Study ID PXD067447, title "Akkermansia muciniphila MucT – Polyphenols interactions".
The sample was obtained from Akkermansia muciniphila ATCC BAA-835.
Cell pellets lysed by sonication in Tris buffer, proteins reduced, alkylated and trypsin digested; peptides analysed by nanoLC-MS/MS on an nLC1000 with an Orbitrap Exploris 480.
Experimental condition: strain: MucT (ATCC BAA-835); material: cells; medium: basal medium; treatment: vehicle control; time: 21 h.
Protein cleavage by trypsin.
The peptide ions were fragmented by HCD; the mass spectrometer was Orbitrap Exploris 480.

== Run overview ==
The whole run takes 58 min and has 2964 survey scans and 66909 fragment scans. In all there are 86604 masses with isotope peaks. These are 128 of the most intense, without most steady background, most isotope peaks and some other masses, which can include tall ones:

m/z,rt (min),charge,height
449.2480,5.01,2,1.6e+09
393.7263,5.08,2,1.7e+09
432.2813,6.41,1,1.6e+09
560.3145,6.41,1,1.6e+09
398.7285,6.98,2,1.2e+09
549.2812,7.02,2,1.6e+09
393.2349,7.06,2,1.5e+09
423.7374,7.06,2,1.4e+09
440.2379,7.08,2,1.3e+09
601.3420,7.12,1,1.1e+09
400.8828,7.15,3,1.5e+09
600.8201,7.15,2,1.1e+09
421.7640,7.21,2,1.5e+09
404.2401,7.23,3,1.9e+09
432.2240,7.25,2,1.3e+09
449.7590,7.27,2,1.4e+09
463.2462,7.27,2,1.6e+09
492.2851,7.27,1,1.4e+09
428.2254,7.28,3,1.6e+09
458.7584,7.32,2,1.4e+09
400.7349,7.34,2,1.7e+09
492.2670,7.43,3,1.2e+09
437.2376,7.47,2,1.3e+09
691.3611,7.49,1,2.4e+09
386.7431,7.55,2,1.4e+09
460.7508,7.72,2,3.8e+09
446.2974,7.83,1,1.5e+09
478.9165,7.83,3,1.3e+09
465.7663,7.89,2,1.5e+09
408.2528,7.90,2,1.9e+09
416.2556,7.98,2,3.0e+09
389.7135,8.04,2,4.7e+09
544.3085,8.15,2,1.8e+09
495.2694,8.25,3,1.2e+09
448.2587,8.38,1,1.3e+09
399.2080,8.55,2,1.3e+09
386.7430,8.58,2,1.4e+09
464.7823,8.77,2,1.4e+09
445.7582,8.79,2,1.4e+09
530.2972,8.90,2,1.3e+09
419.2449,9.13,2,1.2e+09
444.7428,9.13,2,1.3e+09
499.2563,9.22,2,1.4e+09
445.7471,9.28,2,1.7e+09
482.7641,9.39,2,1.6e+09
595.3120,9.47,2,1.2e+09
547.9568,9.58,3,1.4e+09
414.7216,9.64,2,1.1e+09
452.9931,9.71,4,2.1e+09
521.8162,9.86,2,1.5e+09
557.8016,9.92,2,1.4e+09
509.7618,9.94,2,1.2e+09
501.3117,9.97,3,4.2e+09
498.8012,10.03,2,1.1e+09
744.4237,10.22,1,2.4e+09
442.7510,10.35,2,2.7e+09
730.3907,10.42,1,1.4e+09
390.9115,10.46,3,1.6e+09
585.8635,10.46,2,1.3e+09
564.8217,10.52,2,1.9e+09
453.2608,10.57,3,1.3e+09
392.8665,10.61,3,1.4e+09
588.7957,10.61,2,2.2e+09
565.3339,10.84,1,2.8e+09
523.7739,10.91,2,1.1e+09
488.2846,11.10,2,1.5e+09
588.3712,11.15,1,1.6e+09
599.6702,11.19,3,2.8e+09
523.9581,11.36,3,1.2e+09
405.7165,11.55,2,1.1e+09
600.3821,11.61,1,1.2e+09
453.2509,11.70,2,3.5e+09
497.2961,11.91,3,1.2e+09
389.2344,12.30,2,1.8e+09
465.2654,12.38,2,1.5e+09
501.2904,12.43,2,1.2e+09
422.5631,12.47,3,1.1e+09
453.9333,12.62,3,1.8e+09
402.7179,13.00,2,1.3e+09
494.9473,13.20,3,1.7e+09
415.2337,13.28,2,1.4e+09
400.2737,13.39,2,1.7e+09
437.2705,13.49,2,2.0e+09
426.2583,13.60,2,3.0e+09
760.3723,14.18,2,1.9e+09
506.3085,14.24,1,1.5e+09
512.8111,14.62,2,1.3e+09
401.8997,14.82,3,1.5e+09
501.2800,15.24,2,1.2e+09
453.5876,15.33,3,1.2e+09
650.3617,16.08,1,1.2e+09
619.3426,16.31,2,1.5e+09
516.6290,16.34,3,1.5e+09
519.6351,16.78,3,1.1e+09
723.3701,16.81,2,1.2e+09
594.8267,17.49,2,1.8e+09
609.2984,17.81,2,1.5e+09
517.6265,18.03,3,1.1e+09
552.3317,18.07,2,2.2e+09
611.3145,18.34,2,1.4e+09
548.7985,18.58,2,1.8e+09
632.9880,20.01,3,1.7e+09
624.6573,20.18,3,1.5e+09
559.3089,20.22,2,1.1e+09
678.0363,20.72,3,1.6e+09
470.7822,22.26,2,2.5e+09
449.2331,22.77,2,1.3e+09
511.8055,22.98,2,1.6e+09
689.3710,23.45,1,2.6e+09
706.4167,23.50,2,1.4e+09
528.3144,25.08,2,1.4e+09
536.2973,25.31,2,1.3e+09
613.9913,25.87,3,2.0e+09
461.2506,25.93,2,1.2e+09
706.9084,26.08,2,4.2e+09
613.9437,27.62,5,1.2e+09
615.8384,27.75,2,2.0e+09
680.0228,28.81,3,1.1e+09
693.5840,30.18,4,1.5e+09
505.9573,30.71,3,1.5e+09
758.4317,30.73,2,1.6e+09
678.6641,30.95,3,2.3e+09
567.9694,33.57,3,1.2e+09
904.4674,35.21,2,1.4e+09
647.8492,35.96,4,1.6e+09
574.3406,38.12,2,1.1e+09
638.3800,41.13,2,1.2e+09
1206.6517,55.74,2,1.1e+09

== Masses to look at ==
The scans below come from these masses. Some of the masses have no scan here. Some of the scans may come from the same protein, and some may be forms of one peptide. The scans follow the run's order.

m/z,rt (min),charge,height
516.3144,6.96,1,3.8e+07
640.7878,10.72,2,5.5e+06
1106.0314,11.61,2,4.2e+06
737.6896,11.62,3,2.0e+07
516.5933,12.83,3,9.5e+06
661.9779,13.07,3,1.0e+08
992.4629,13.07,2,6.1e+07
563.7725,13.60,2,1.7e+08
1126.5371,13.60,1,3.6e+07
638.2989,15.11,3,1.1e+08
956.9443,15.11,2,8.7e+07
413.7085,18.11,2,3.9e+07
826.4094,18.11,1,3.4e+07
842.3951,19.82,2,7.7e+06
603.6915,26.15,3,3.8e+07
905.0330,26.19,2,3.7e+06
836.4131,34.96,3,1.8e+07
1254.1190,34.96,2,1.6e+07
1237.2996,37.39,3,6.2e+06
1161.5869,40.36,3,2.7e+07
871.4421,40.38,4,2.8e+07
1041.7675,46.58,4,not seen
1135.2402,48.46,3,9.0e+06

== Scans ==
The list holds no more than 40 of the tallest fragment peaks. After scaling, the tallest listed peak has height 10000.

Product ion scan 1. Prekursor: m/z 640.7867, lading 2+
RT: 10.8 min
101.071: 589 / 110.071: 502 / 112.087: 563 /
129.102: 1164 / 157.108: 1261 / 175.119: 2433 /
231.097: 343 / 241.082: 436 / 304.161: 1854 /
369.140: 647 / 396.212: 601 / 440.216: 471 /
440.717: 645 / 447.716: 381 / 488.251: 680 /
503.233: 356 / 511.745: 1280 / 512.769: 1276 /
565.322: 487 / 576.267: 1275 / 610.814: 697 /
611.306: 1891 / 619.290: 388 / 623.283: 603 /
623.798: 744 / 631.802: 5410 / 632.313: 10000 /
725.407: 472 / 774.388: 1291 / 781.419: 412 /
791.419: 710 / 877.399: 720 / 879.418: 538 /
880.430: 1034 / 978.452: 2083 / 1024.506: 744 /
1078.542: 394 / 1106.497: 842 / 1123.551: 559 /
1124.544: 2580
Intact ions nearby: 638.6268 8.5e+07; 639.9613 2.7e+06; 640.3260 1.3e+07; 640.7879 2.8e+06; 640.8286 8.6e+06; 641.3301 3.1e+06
Top hit: EEQCPEAYRR
Confidence: high
Annotated peaks:
101.071: 589 = immonium Q / 110.071: 502 = none / 112.087: 563 = immonium R-17 /
129.102: 1164 = none / 157.108: 1261 = y1-18 / 175.119: 2433 = y1 /
231.097: 343 = a2 / 241.082: 436 = b2-18 / 304.161: 1854 = none /
369.140: 647 = b3-18 / 396.212: 601 = y6(2+) / 440.216: 471 = none /
440.717: 645 = none / 447.716: 381 = y7(2+) / 488.251: 680 = none /
503.233: 356 = y8-17(2+) / 511.745: 1280 = y8(2+) / 512.769: 1276 = none /
565.322: 487 = y4 / 576.267: 1275 = y9(2+) / 610.814: 697 = none /
611.306: 1891 = none / 619.290: 388 = none / 623.283: 603 = none /
623.798: 744 = none / 631.802: 5410 = none / 632.313: 10000 = none /
725.407: 472 = none / 774.388: 1291 = y6-17 / 781.419: 412 = none /
791.419: 710 = y6 / 877.399: 720 = y7-17 / 879.418: 538 = none /
880.430: 1034 = none / 978.452: 2083 = none / 1024.506: 744 = none /
1078.542: 394 = none / 1106.497: 842 = none / 1123.551: 559 = none /
1124.544: 2580 = none

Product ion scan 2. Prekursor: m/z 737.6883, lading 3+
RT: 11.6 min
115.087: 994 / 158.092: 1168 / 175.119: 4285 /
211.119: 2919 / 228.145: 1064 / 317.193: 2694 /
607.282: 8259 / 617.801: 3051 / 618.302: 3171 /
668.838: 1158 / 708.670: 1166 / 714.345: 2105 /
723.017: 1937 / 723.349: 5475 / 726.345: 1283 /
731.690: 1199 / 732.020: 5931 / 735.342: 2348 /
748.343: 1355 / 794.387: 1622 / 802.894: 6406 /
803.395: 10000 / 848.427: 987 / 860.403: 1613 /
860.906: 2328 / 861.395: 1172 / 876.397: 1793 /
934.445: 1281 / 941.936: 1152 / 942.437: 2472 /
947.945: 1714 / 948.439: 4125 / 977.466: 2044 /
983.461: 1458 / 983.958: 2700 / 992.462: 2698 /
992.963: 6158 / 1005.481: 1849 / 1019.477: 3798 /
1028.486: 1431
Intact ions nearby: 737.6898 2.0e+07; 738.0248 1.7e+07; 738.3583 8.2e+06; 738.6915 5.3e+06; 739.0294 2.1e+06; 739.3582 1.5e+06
Top hit: ARTYDQIETTRQC(pam)QEAAR
Confidence: medium
Annotated peaks:
115.087: 994 = none / 158.092: 1168 = y1-17 / 175.119: 4285 = y1 /
211.119: 2919 = b2-17 / 228.145: 1064 = b2 / 317.193: 2694 = y3 /
607.282: 8259 = b5 / 617.801: 3051 = y10(2+) / 618.302: 3171 = y10(2+)+i /
668.838: 1158 = none / 708.670: 1166 = none / 714.345: 2105 = none /
723.017: 1937 = none / 723.349: 5475 = none / 726.345: 1283 = none /
731.690: 1199 = prec-18(3+) / 732.020: 5931 = prec-17(3+) / 735.342: 2348 = b6 /
748.343: 1355 = y6 / 794.387: 1622 = y13-17(2+) / 802.894: 6406 = y13(2+) /
803.395: 10000 = y13(2+)+i / 848.427: 987 = b7 / 860.403: 1613 = y14(2+) /
860.906: 2328 = y14(2+)+i / 861.395: 1172 = none / 876.397: 1793 = y7 /
934.445: 1281 = none / 941.936: 1152 = y15(2+) / 942.437: 2472 = y15(2+)+i /
947.945: 1714 = b15(2+) / 948.439: 4125 = none / 977.466: 2044 = b8 /
983.461: 1458 = b16(2+) / 983.958: 2700 = y16-17(2+) / 992.462: 2698 = y16(2+) /
992.963: 6158 = y16(2+)+i / 1005.481: 1849 = none / 1019.477: 3798 = none /
1028.486: 1431 = none

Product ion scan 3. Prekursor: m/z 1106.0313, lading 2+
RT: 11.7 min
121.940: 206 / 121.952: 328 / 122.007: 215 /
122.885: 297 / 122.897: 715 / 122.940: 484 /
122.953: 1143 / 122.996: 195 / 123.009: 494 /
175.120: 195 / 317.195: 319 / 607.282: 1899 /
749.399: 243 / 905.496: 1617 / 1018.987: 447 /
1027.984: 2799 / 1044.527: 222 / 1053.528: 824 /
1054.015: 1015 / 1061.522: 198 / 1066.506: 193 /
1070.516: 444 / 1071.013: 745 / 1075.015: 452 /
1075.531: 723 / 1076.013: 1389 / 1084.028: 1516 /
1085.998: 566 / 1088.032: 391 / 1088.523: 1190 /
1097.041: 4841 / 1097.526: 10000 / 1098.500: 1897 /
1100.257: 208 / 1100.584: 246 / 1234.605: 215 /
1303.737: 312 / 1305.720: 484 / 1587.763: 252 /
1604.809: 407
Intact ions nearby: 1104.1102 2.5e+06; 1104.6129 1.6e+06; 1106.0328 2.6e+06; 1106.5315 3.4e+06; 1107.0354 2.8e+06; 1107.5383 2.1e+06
Top hit: ARTYDQIETTRQC(pam)QEAAR
Confidence: very low
Annotated peaks:
121.940: 206 = none / 121.952: 328 = none / 122.007: 215 = none /
122.885: 297 = none / 122.897: 715 = none / 122.940: 484 = none /
122.953: 1143 = none / 122.996: 195 = none / 123.009: 494 = none /
175.120: 195 = y1 / 317.195: 319 = y3 / 607.282: 1899 = b5 /
749.399: 243 = none / 905.496: 1617 = none / 1018.987: 447 = b17(2+) /
1027.984: 2799 = none / 1044.527: 222 = none / 1053.528: 824 = none /
1054.015: 1015 = none / 1061.522: 198 = y17-18(2+) / 1066.506: 193 = none /
1070.516: 444 = y17(2+) / 1071.013: 745 = y17(2+)+i / 1075.015: 452 = none /
1075.531: 723 = none / 1076.013: 1389 = none / 1084.028: 1516 = none /
1085.998: 566 = none / 1088.032: 391 = none / 1088.523: 1190 = none /
1097.041: 4841 = prec-18(2+) / 1097.526: 10000 = prec-17(2+) / 1098.500: 1897 = none /
1100.257: 208 = none / 1100.584: 246 = none / 1234.605: 215 = y10 /
1303.737: 312 = none / 1305.720: 484 = none / 1587.763: 252 = y13-17 /
1604.809: 407 = y13

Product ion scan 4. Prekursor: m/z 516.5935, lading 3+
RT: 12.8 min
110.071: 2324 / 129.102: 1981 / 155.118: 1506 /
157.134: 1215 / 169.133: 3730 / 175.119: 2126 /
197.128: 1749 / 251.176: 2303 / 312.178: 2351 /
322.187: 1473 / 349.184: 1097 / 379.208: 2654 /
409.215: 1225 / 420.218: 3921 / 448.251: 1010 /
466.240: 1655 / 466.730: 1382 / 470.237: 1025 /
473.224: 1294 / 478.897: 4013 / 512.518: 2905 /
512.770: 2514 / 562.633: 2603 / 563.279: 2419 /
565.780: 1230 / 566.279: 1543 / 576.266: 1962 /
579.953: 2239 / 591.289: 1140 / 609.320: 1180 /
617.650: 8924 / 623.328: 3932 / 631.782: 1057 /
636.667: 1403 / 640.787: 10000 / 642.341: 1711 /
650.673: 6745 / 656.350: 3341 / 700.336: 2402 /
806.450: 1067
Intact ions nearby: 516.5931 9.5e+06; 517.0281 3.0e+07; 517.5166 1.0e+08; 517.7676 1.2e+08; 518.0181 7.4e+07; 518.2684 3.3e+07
Top hit: (+26)-LKEEQCPEAYRR
Confidence: very low
Annotated peaks:
110.071: 2324 = none / 129.102: 1981 = none / 155.118: 1506 = none /
157.134: 1215 = none / 169.133: 3730 = none / 175.119: 2126 = y1 /
197.128: 1749 = none / 251.176: 2303 = b2-17 / 312.178: 2351 = none /
322.187: 1473 = none / 349.184: 1097 = none / 379.208: 2654 = none /
409.215: 1225 = none / 420.218: 3921 = none / 448.251: 1010 = none /
466.240: 1655 = none / 466.730: 1382 = none / 470.237: 1025 = none /
473.224: 1294 = none / 478.897: 4013 = none / 512.518: 2905 = none /
512.770: 2514 = none / 562.633: 2603 = none / 563.279: 2419 = none /
565.780: 1230 = none / 566.279: 1543 = none / 576.266: 1962 = y9(2+) /
579.953: 2239 = none / 591.289: 1140 = none / 609.320: 1180 = none /
617.650: 8924 = none / 623.328: 3932 = none / 631.782: 1057 = y10-18(2+) /
636.667: 1403 = none / 640.787: 10000 = y10(2+) / 642.341: 1711 = none /
650.673: 6745 = none / 656.350: 3341 = none / 700.336: 2402 = none /
806.450: 1067 = none

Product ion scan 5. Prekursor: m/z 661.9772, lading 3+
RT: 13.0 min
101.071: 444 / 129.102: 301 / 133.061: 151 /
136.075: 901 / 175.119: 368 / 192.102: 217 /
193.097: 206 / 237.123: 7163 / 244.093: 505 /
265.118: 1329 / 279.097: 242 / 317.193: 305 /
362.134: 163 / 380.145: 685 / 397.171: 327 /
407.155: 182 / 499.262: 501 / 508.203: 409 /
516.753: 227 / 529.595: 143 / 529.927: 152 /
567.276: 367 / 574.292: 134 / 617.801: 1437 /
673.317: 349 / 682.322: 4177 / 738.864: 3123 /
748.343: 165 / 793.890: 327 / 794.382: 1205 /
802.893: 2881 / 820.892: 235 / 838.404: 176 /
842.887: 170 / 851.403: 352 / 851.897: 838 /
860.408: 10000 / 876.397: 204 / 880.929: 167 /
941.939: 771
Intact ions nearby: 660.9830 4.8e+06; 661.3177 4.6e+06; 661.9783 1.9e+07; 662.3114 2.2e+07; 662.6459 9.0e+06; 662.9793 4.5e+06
Top hit: TYDQIETTRQC(pam)QEAAR
Confidence: fairly high
Annotated peaks:
101.071: 444 = immonium Q / 129.102: 301 = none / 133.061: 151 = none /
136.075: 901 = immonium Y / 175.119: 368 = y1 / 192.102: 217 = none /
193.097: 206 = none / 237.123: 7163 = a2 / 244.093: 505 = internal DQ /
265.118: 1329 = b2 / 279.097: 242 = internal YD / 317.193: 305 = y3 /
362.134: 163 = b3-18 / 380.145: 685 = b3 / 397.171: 327 = none /
407.155: 182 = internal YDQ / 499.262: 501 = none / 508.203: 409 = b4 /
516.753: 227 = y8(2+) / 529.595: 143 = none / 529.927: 152 = none /
567.276: 367 = y9(2+) / 574.292: 134 = y5 / 617.801: 1437 = y10(2+) /
673.317: 349 = y11-18(2+) / 682.322: 4177 = y11(2+) / 738.864: 3123 = y12(2+) /
748.343: 165 = y6 / 793.890: 327 = y13-18(2+) / 794.382: 1205 = y13-17(2+) /
802.893: 2881 = y13(2+) / 820.892: 235 = none / 838.404: 176 = none /
842.887: 170 = none / 851.403: 352 = y14-18(2+) / 851.897: 838 = y14-17(2+) /
860.408: 10000 = y14(2+) / 876.397: 204 = y7 / 880.929: 167 = none /
941.939: 771 = y15(2+)

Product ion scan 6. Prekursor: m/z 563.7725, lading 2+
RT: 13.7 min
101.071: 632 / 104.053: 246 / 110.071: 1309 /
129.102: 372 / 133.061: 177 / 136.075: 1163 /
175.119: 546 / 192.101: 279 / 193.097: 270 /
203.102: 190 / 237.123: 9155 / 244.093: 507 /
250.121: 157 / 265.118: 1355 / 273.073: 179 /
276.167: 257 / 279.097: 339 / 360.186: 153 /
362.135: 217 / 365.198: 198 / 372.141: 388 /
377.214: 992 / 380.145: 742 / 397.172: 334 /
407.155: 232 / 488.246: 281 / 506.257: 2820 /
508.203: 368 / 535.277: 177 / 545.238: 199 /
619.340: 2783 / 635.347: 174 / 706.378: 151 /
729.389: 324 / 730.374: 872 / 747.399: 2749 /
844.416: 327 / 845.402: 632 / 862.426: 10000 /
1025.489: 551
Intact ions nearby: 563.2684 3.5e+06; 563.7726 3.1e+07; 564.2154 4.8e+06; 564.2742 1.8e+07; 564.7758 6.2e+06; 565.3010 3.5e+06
Relative to scan 5, the neutral mass is about 857.38 Da lighter. The peaks in common include that scan's b2, b3, b4 and y1.
Top hit: TYDQIETTR
Confidence: high
Annotated peaks:
101.071: 632 = immonium Q / 104.053: 246 = none / 110.071: 1309 = none /
129.102: 372 = none / 133.061: 177 = none / 136.075: 1163 = immonium Y /
175.119: 546 = y1 / 192.101: 279 = none / 193.097: 270 = none /
203.102: 190 = internal TT / 237.123: 9155 = a2 / 244.093: 507 = internal DQ /
250.121: 157 = none / 265.118: 1355 = b2 / 273.073: 179 = none /
276.167: 257 = y2 / 279.097: 339 = internal YD / 360.186: 153 = y3-17 /
362.135: 217 = b3-18 / 365.198: 198 = y6-18(2+) / 372.141: 388 = none /
377.214: 992 = y3 / 380.145: 742 = b3 / 397.172: 334 = none /
407.155: 232 = internal YDQ / 488.246: 281 = y4-18 / 506.257: 2820 = y4 /
508.203: 368 = b4 / 535.277: 177 = none / 545.238: 199 = none /
619.340: 2783 = y5 / 635.347: 174 = none / 706.378: 151 = none /
729.389: 324 = y6-18 / 730.374: 872 = y6-17 / 747.399: 2749 = y6 /
844.416: 327 = y7-18 / 845.402: 632 = y7-17 / 862.426: 10000 = y7 /
1025.489: 551 = y8

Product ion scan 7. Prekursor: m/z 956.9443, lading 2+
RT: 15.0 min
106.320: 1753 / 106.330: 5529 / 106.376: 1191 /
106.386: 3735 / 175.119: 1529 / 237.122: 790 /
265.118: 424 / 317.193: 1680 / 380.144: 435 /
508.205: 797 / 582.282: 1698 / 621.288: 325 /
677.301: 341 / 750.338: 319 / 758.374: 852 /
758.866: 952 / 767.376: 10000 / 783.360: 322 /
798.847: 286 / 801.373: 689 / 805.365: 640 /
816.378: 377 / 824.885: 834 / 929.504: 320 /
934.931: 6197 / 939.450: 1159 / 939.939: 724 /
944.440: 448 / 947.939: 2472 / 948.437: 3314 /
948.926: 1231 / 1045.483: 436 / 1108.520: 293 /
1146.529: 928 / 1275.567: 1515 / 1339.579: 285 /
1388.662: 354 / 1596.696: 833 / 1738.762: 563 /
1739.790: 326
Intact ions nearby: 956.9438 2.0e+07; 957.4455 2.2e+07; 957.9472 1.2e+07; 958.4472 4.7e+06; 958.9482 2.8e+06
Compared with scan 5, this peptide measures about 71.04 Da lighter. Recurring here: scan 5's b2, b3, b4, y1 and y3. Shifted by that mass, divided by the ion's charge: that scan's y6 to 677.301, y7 to 805.365, y10(2+) to 582.282, y13(2+) to 767.376, y14(2+) to 824.885.
Top hit: TYDQIETTRQCQEAAR
Confidence: high
Annotated peaks:
106.320: 1753 = none / 106.330: 5529 = none / 106.376: 1191 = none /
106.386: 3735 = none / 175.119: 1529 = y1 / 237.122: 790 = a2 /
265.118: 424 = b2 / 317.193: 1680 = y3 / 380.144: 435 = b3 /
508.205: 797 = b4 / 582.282: 1698 = y10(2+) / 621.288: 325 = b5 /
677.301: 341 = y6 / 750.338: 319 = b6 / 758.374: 852 = y13-18(2+) /
758.866: 952 = y13-17(2+) / 767.376: 10000 = y13(2+) / 783.360: 322 = none /
798.847: 286 = b13(2+) / 801.373: 689 = none / 805.365: 640 = y7 /
816.378: 377 = y14-17(2+) / 824.885: 834 = y14(2+) / 929.504: 320 = none /
934.931: 6197 = none / 939.450: 1159 = none / 939.939: 724 = none /
944.440: 448 = y8-17 / 947.939: 2472 = prec-18(2+) / 948.437: 3314 = prec-17(2+) /
948.926: 1231 = none / 1045.483: 436 = y9-17 / 1108.520: 293 = b9 /
1146.529: 928 = y10-17 / 1275.567: 1515 = y11-17 / 1339.579: 285 = b11 /
1388.662: 354 = y12-17 / 1596.696: 833 = b13 / 1738.762: 563 = b15 /
1739.790: 326 = none

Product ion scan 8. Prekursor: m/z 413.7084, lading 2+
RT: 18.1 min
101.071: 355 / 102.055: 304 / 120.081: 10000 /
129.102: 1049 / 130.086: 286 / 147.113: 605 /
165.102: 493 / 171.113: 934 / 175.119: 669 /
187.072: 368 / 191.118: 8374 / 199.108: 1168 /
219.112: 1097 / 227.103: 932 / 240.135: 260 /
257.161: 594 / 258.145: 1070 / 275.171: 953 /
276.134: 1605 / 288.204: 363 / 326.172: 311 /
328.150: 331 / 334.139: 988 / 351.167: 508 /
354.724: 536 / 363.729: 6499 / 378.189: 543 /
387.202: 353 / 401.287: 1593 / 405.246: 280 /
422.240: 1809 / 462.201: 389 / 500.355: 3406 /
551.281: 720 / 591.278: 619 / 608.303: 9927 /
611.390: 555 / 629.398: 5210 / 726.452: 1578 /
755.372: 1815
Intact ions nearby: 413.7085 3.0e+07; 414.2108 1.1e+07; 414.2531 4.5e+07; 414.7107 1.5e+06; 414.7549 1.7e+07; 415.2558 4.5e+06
Top hit: AFGEFQK
Confidence: high
Annotated peaks:
101.071: 355 = immonium Q / 102.055: 304 = immonium E / 120.081: 10000 = immonium F /
129.102: 1049 = y1-18 / 130.086: 286 = y1-17 / 147.113: 605 = y1 /
165.102: 493 = none / 171.113: 934 = none / 175.119: 669 = none /
187.072: 368 = internal GE / 191.118: 8374 = a2 / 199.108: 1168 = none /
219.112: 1097 = b2 / 227.103: 932 = none / 240.135: 260 = none /
257.161: 594 = y2-18 / 258.145: 1070 = y2-17 / 275.171: 953 = y2 /
276.134: 1605 = b3 / 288.204: 363 = none / 326.172: 311 = none /
328.150: 331 = none / 334.139: 988 = internal FGE / 351.167: 508 = none /
354.724: 536 = none / 363.729: 6499 = none / 378.189: 543 = y6(2+) /
387.202: 353 = none / 401.287: 1593 = none / 405.246: 280 = none /
422.240: 1809 = y3 / 462.201: 389 = internal GEFQ / 500.355: 3406 = none /
551.281: 720 = y4 / 591.278: 619 = y5-17 / 608.303: 9927 = y5 /
611.390: 555 = none / 629.398: 5210 = none / 726.452: 1578 = none /
755.372: 1815 = y6
Probably mixed in: TPEVIIR (2+), giving y1 175.119, b2 199.108, y2 288.204, b3 328.150, y3 401.287, y4 500.355, y5 629.398, y6 726.452

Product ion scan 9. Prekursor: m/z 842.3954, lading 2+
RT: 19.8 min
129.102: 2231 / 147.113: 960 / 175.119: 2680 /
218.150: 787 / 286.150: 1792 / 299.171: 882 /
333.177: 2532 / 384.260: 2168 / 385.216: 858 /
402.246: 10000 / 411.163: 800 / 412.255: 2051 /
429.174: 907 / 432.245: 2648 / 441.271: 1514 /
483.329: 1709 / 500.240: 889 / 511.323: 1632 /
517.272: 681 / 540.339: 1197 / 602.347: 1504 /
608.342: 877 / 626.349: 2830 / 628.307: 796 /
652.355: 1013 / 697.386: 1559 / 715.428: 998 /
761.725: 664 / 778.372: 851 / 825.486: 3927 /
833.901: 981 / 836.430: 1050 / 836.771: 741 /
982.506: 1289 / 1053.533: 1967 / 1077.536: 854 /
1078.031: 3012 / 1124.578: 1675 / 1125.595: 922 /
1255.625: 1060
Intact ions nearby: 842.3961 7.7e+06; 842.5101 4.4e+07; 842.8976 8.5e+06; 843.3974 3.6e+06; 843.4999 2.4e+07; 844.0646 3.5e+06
Top hit: QC(pam)QEAARAFGEFQK
Confidence: low
Annotated peaks:
129.102: 2231 = y1-18 / 147.113: 960 = y1 / 175.119: 2680 = none /
218.150: 787 = none / 286.150: 1792 = none / 299.171: 882 = none /
333.177: 2532 = none / 384.260: 2168 = none / 385.216: 858 = none /
402.246: 10000 = none / 411.163: 800 = none / 412.255: 2051 = none /
429.174: 907 = none / 432.245: 2648 = none / 441.271: 1514 = none /
483.329: 1709 = none / 500.240: 889 = none / 511.323: 1632 = none /
517.272: 681 = none / 540.339: 1197 = none / 602.347: 1504 = none /
608.342: 877 = none / 626.349: 2830 = none / 628.307: 796 = none /
652.355: 1013 = none / 697.386: 1559 = none / 715.428: 998 = none /
761.725: 664 = none / 778.372: 851 = y13(2+) / 825.486: 3927 = none /
833.901: 981 = prec-17(2+) / 836.430: 1050 = none / 836.771: 741 = none /
982.506: 1289 = y8 / 1053.533: 1967 = y9 / 1077.536: 854 = none /
1078.031: 3012 = none / 1124.578: 1675 = y10 / 1125.595: 922 = none /
1255.625: 1060 = none

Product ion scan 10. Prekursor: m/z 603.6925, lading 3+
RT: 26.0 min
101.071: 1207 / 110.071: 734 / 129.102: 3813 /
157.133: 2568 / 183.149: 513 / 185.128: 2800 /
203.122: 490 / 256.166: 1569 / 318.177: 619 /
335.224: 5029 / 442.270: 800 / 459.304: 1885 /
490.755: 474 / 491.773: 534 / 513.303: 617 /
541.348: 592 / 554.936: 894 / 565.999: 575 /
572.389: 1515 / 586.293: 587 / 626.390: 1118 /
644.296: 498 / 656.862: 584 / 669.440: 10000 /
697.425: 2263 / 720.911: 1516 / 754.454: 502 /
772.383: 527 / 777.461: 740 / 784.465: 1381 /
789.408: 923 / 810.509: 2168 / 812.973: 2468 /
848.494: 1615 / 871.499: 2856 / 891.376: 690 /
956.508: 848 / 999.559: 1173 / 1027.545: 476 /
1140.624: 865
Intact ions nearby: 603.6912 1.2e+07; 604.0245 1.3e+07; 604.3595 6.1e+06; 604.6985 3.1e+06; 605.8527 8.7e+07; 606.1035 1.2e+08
Top hit: LAALKEAIQSDPLGRVK
Confidence: high
Annotated peaks:
101.071: 1207 = immonium Q / 110.071: 734 = none / 129.102: 3813 = y1-18 /
157.133: 2568 = a2 / 183.149: 513 = none / 185.128: 2800 = b2 /
203.122: 490 = none / 256.166: 1569 = b3 / 318.177: 619 = none /
335.224: 5029 = y6(2+) / 442.270: 800 = none / 459.304: 1885 = y4 /
490.755: 474 = none / 491.773: 534 = y9-17(2+) / 513.303: 617 = b10(2+) /
541.348: 592 = none / 554.936: 894 = none / 565.999: 575 = y16(3+) /
572.389: 1515 = y5 / 586.293: 587 = none / 626.390: 1118 = b6 /
644.296: 498 = none / 656.862: 584 = y12(2+) / 669.440: 10000 = y6 /
697.425: 2263 = b7 / 720.911: 1516 = y13(2+) / 754.454: 502 = none /
772.383: 527 = none / 777.461: 740 = y14(2+) / 784.465: 1381 = y7 /
789.408: 923 = none / 810.509: 2168 = b8 / 812.973: 2468 = y15(2+) /
848.494: 1615 = y16(2+) / 871.499: 2856 = y8 / 891.376: 690 = none /
956.508: 848 = none / 999.559: 1173 = y9 / 1027.545: 476 = none /
1140.624: 865 = b11

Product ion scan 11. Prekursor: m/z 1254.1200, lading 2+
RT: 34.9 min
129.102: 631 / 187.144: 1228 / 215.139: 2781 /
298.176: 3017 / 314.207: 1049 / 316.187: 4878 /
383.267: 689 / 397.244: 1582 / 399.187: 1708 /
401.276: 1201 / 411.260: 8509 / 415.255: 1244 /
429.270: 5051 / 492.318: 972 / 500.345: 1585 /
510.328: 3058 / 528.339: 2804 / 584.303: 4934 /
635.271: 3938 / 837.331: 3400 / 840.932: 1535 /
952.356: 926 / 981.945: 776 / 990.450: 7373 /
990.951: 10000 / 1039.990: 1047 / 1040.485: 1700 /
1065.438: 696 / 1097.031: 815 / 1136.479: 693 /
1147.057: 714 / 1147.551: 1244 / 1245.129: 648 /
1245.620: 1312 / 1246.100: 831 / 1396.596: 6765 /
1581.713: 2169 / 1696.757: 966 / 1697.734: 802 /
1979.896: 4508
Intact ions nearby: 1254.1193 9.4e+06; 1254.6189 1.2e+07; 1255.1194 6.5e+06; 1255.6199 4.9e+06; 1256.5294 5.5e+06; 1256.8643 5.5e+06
Top hit: TLTLVPSVDGKPYALDSDGNCWR
Confidence: high
Annotated peaks:
129.102: 631 = none / 187.144: 1228 = a2 / 215.139: 2781 = b2 /
298.176: 3017 = b3-18 / 314.207: 1049 = internal TLV / 316.187: 4878 = b3 /
383.267: 689 = none / 397.244: 1582 = internal LVPS / 399.187: 1708 = internal PSVD /
401.276: 1201 = a4 / 411.260: 8509 = b4-18 / 415.255: 1244 = none /
429.270: 5051 = b4 / 492.318: 972 = none / 500.345: 1585 = a5 /
510.328: 3058 = b5-18 / 528.339: 2804 = b5 / 584.303: 4934 = internal PSVDGK /
635.271: 3938 = y5 / 837.331: 3400 = y7 / 840.932: 1535 = none /
952.356: 926 = y8 / 981.945: 776 = y18-17(2+) / 990.450: 7373 = y18(2+) /
990.951: 10000 = y18(2+)+i / 1039.990: 1047 = y19(2+) / 1040.485: 1700 = y19(2+)+i /
1065.438: 696 = y9 / 1097.031: 815 = none / 1136.479: 693 = y10 /
1147.057: 714 = y21(2+) / 1147.551: 1244 = y21(2+)+i / 1245.129: 648 = none /
1245.620: 1312 = none / 1246.100: 831 = none / 1396.596: 6765 = y12 /
1581.713: 2169 = y14 / 1696.757: 966 = none / 1697.734: 802 = none /
1979.896: 4508 = y18

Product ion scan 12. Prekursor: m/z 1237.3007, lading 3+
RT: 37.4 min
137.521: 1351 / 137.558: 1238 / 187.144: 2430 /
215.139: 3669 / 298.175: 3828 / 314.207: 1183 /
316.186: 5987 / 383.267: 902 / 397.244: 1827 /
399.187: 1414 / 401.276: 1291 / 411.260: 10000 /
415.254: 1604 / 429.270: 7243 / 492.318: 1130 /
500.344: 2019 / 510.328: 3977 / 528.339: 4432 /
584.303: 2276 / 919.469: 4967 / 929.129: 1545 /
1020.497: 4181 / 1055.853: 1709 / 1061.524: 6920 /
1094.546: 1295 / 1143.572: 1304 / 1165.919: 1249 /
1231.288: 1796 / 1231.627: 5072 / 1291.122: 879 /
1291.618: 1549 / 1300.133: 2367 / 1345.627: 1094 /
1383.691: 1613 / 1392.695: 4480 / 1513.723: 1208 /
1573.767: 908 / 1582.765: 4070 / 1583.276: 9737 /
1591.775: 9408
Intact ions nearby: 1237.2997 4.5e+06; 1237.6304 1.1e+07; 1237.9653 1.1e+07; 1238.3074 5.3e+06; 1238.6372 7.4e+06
Top hit: TLTLVPSVDGKPYALDSDGNC(pam)WRVYPFIERAR
Confidence: very low
Annotated peaks:
137.521: 1351 = none / 137.558: 1238 = none / 187.144: 2430 = a2 /
215.139: 3669 = b2 / 298.175: 3828 = b3-18 / 314.207: 1183 = internal TLV /
316.186: 5987 = b3 / 383.267: 902 = none / 397.244: 1827 = internal LVPS /
399.187: 1414 = internal PSVD / 401.276: 1291 = a4 / 411.260: 10000 = b4-18 /
415.254: 1604 = none / 429.270: 7243 = b4 / 492.318: 1130 = none /
500.344: 2019 = a5 / 510.328: 3977 = b5-18 / 528.339: 4432 = b5 /
584.303: 2276 = internal PSVDGK / 919.469: 4967 = y14(2+) / 929.129: 1545 = none /
1020.497: 4181 = y16(2+) / 1055.853: 1709 = none / 1061.524: 6920 = none /
1094.546: 1295 = none / 1143.572: 1304 = none / 1165.919: 1249 = y30(3+) /
1231.288: 1796 = prec-18(3+) / 1231.627: 5072 = prec-17(3+) / 1291.122: 879 = y21-18(2+) /
1291.618: 1549 = y21-17(2+) / 1300.133: 2367 = y21(2+) / 1345.627: 1094 = none /
1383.691: 1613 = y23-18(2+) / 1392.695: 4480 = y23(2+) / 1513.723: 1208 = none /
1573.767: 908 = none / 1582.765: 4070 = y27-18(2+) / 1583.276: 9737 = y27-17(2+) /
1591.775: 9408 = y27(2+)

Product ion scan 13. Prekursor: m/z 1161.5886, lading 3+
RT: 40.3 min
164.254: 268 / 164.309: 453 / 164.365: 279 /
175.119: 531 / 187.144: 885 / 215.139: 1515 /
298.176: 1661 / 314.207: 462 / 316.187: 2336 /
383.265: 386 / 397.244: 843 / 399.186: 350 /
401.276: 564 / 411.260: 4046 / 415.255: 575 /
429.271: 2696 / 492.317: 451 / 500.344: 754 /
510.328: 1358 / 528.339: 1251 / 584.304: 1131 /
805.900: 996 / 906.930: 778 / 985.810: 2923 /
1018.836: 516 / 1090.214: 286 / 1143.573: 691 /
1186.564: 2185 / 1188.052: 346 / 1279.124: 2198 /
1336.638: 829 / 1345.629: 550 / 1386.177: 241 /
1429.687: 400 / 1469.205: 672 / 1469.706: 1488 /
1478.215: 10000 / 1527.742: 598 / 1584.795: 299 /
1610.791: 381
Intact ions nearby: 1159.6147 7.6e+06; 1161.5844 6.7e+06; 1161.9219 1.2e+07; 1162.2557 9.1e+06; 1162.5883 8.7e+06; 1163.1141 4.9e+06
Top hit: TLTLVPSVDGKPYALDSDGNC(pam)WRVYPFIER
Confidence: very low
Annotated peaks:
164.254: 268 = none / 164.309: 453 = none / 164.365: 279 = none /
175.119: 531 = y1 / 187.144: 885 = a2 / 215.139: 1515 = b2 /
298.176: 1661 = b3-18 / 314.207: 462 = internal TLV / 316.187: 2336 = b3 /
383.265: 386 = none / 397.244: 843 = internal LVPS / 399.186: 350 = internal PSVD /
401.276: 564 = a4 / 411.260: 4046 = b4-18 / 415.255: 575 = none /
429.271: 2696 = b4 / 492.317: 451 = none / 500.344: 754 = a5 /
510.328: 1358 = b5-18 / 528.339: 1251 = b5 / 584.304: 1131 = internal PSVDGK /
805.900: 996 = y12(2+) / 906.930: 778 = y14(2+) / 985.810: 2923 = none /
1018.836: 516 = none / 1090.214: 286 = y28(3+) / 1143.573: 691 = none /
1186.564: 2185 = y19(2+) / 1188.052: 346 = none / 1279.124: 2198 = y21(2+) /
1336.638: 829 = y22(2+) / 1345.629: 550 = none / 1386.177: 241 = y23(2+) /
1429.687: 400 = y24(2+) / 1469.205: 672 = y25-18(2+) / 1469.706: 1488 = y25-17(2+) /
1478.215: 10000 = y25(2+) / 1527.742: 598 = y26(2+) / 1584.795: 299 = none /
1610.791: 381 = y12

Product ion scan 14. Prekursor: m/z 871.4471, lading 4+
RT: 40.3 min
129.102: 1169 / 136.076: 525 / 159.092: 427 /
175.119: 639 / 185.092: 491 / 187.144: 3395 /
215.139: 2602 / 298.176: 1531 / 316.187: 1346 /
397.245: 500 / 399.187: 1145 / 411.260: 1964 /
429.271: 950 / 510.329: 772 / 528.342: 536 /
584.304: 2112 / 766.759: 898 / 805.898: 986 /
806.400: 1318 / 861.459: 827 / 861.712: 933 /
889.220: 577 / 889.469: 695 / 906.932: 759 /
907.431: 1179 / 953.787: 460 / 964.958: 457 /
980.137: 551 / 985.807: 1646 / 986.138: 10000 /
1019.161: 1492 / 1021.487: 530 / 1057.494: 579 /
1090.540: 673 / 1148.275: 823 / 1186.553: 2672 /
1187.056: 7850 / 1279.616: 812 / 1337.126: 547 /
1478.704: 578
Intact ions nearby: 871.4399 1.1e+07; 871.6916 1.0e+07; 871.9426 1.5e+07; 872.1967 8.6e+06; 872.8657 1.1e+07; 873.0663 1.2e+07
Top hit: TLTLVPSVDGKPYALDSDGNC(pam)WRVYPFIER
Confidence: very low
Annotated peaks:
129.102: 1169 = none / 136.076: 525 = immonium Y / 159.092: 427 = immonium W /
175.119: 639 = y1 / 185.092: 491 = none / 187.144: 3395 = a2 /
215.139: 2602 = b2 / 298.176: 1531 = b3-18 / 316.187: 1346 = b3 /
397.245: 500 = internal LVPS / 399.187: 1145 = internal PSVD / 411.260: 1964 = b4-18 /
429.271: 950 = b4 / 510.329: 772 = b5-18 / 528.342: 536 = b5 /
584.304: 2112 = internal PSVDGK / 766.759: 898 = none / 805.898: 986 = y12(2+) /
806.400: 1318 = y12(2+)+i / 861.459: 827 = none / 861.712: 933 = none /
889.220: 577 = none / 889.469: 695 = none / 906.932: 759 = y14(2+) /
907.431: 1179 = y14(2+)+i / 953.787: 460 = none / 964.958: 457 = none /
980.137: 551 = none / 985.807: 1646 = y25(3+) / 986.138: 10000 = none /
1019.161: 1492 = none / 1021.487: 530 = none / 1057.494: 579 = none /
1090.540: 673 = none / 1148.275: 823 = none / 1186.553: 2672 = y19(2+) /
1187.056: 7850 = none / 1279.616: 812 = none / 1337.126: 547 = none /
1478.704: 578 = none

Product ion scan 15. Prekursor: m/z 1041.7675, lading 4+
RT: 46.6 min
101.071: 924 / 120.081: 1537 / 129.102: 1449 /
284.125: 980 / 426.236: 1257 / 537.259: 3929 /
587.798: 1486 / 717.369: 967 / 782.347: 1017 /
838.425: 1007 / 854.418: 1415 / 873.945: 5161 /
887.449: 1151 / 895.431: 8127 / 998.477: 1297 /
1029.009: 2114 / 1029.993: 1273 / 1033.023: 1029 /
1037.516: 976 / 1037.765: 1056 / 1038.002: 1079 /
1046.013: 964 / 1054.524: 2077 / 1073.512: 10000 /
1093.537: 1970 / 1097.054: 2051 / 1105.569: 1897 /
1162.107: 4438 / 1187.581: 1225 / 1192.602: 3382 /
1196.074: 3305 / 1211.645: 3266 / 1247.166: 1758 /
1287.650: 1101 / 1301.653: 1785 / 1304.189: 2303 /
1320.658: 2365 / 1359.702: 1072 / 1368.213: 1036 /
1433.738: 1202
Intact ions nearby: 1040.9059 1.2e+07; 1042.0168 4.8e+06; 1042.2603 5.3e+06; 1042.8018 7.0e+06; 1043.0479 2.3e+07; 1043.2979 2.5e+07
Top hit: QCQEAARAFGEFQKLTADLPGEPLFETIPNFHNTTSR
Confidence: low
Annotated peaks:
101.071: 924 = a1 / 120.081: 1537 = immonium F / 129.102: 1449 = none /
284.125: 980 = internal PGE / 426.236: 1257 = internal TIPN / 537.259: 3929 = y9(2+) /
587.798: 1486 = none / 717.369: 967 = none / 782.347: 1017 = none /
838.425: 1007 = none / 854.418: 1415 = b15(2+) / 873.945: 5161 = none /
887.449: 1151 = y15(2+) / 895.431: 8127 = none / 998.477: 1297 = none /
1029.009: 2114 = y18(2+) / 1029.993: 1273 = none / 1033.023: 1029 = none /
1037.516: 976 = prec-17(4+) / 1037.765: 1056 = prec-17(4+)+i / 1038.002: 1079 = none /
1046.013: 964 = b19-17(2+) / 1054.524: 2077 = b19(2+) / 1073.512: 10000 = y9 /
1093.537: 1970 = none / 1097.054: 2051 = none / 1105.569: 1897 = none /
1162.107: 4438 = none / 1187.581: 1225 = none / 1192.602: 3382 = none /
1196.074: 3305 = b22(2+) / 1211.645: 3266 = none / 1247.166: 1758 = none /
1287.650: 1101 = y11 / 1301.653: 1785 = none / 1304.189: 2303 = none /
1320.658: 2365 = none / 1359.702: 1072 = none / 1368.213: 1036 = none /
1433.738: 1202 = none

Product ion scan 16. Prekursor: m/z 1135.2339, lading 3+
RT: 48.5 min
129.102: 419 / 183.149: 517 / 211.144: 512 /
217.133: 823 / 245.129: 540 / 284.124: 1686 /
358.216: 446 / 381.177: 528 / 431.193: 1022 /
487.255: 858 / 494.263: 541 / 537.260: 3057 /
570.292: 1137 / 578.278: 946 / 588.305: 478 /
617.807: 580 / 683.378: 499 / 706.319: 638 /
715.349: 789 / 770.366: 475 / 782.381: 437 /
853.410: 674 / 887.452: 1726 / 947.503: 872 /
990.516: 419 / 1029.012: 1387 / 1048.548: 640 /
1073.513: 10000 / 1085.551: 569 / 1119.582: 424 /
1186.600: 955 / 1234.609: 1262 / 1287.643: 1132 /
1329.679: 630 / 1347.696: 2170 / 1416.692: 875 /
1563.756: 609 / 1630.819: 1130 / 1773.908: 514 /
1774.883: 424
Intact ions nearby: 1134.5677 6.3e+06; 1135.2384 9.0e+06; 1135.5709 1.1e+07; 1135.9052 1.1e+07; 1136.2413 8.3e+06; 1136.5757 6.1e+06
Top hit: (+26)-AFGEFQKLTADLPGEPLFETIPNFHNTTSR
Confidence: medium
Annotated peaks:
129.102: 419 = none / 183.149: 517 = internal LP-28 / 211.144: 512 = internal LP /
217.133: 823 = a2 / 245.129: 540 = b2 / 284.124: 1686 = internal PGE /
358.216: 446 = none / 381.177: 528 = internal PGEP / 431.193: 1022 = b4 /
487.255: 858 = internal EPLF / 494.263: 541 = internal PGEPL / 537.260: 3057 = y9(2+) /
570.292: 1137 = none / 578.278: 946 = none / 588.305: 478 = internal PLFET /
617.807: 580 = b11(2+) / 683.378: 499 = none / 706.319: 638 = b6 /
715.349: 789 = y6 / 770.366: 475 = none / 782.381: 437 = y13(2+) /
853.410: 674 = none / 887.452: 1726 = y15(2+) / 947.503: 872 = b8 /
990.516: 419 = none / 1029.012: 1387 = y18(2+) / 1048.548: 640 = b9 /
1073.513: 10000 = y9 / 1085.551: 569 = y19(2+) / 1119.582: 424 = b10 /
1186.600: 955 = y10 / 1234.609: 1262 = b11 / 1287.643: 1132 = y11 /
1329.679: 630 = b12-18 / 1347.696: 2170 = b12 / 1416.692: 875 = y12 /
1563.756: 609 = y13 / 1630.819: 1130 = b15 / 1773.908: 514 = y15 /
1774.883: 424 = none

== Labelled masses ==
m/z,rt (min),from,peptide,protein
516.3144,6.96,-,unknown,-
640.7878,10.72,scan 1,EEQCPEAYRR,Aminoglycoside phosphotransferase domain-containing protein (B2UL88)
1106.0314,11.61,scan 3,ARTYDQIETTRQC(pam)QEAAR (only a guess),"Aminoglycoside phosphotransferase domain-containing protein (B2UL88), if the peptide is right"
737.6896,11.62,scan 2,ARTYDQIETTRQC(pam)QEAAR (uncertain),"Aminoglycoside phosphotransferase domain-containing protein (B2UL88), if the peptide is right"
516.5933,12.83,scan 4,(+26)-LKEEQCPEAYRR (only a guess),"Aminoglycoside phosphotransferase domain-containing protein (B2UL88), if the peptide is right"
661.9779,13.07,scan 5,TYDQIETTRQC(pam)QEAAR,Aminoglycoside phosphotransferase domain-containing protein (B2UL88)
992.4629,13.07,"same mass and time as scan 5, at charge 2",TYDQIETTRQC(pam)QEAAR,Aminoglycoside phosphotransferase domain-containing protein (B2UL88)
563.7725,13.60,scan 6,TYDQIETTR,Aminoglycoside phosphotransferase domain-containing protein (B2UL88)
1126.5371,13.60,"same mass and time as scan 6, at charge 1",TYDQIETTR,Aminoglycoside phosphotransferase domain-containing protein (B2UL88)
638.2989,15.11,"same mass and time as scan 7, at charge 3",TYDQIETTRQCQEAAR,Aminoglycoside phosphotransferase domain-containing protein (B2UL88)
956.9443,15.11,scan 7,TYDQIETTRQCQEAAR,Aminoglycoside phosphotransferase domain-containing protein (B2UL88)
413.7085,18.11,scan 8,AFGEFQK,Aminoglycoside phosphotransferase domain-containing protein (B2UL88)
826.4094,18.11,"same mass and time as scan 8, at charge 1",AFGEFQK,Aminoglycoside phosphotransferase domain-containing protein (B2UL88)
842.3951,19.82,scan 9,QC(pam)QEAARAFGEFQK (only a guess),"Aminoglycoside phosphotransferase domain-containing protein (B2UL88), if the peptide is right"
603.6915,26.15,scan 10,LAALKEAIQSDPLGRVK,Aminoglycoside phosphotransferase domain-containing protein (B2UL88)
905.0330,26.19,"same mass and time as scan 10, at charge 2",LAALKEAIQSDPLGRVK,Aminoglycoside phosphotransferase domain-containing protein (B2UL88)
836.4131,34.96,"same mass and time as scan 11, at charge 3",TLTLVPSVDGKPYALDSDGNCWR,Aminoglycoside phosphotransferase domain-containing protein (B2UL88)
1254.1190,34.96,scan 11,TLTLVPSVDGKPYALDSDGNCWR,Aminoglycoside phosphotransferase domain-containing protein (B2UL88)
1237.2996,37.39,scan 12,TLTLVPSVDGKPYALDSDGNC(pam)WRVYPFIERAR (only a guess),"Aminoglycoside phosphotransferase domain-containing protein (B2UL88), if the peptide is right"
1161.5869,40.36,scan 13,TLTLVPSVDGKPYALDSDGNC(pam)WRVYPFIER (only a guess),"Aminoglycoside phosphotransferase domain-containing protein (B2UL88), if the peptide is right"
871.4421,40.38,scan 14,TLTLVPSVDGKPYALDSDGNC(pam)WRVYPFIER (only a guess),"Aminoglycoside phosphotransferase domain-containing protein (B2UL88), if the peptide is right"
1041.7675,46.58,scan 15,QCQEAARAFGEFQKLTADLPGEPLFETIPNFHNTTSR (uncertain),"Aminoglycoside phosphotransferase domain-containing protein (B2UL88), if the peptide is right"
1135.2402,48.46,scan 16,(+26)-AFGEFQKLTADLPGEPLFETIPNFHNTTSR (uncertain),"Aminoglycoside phosphotransferase domain-containing protein (B2UL88), if the peptide is right"

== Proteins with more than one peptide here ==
- Scans 1, 5, 6, 7, 8, 10 and 11: 6 peptides of Aminoglycoside phosphotransferase domain-containing protein (Amuc_0030, B2UL88). These scans cover residues 78-110, 120-142 and 166-182 of its 364 residues. Scans 2, 3, 4, 9, 12, 13, 14, 15 and 16 may belong here too.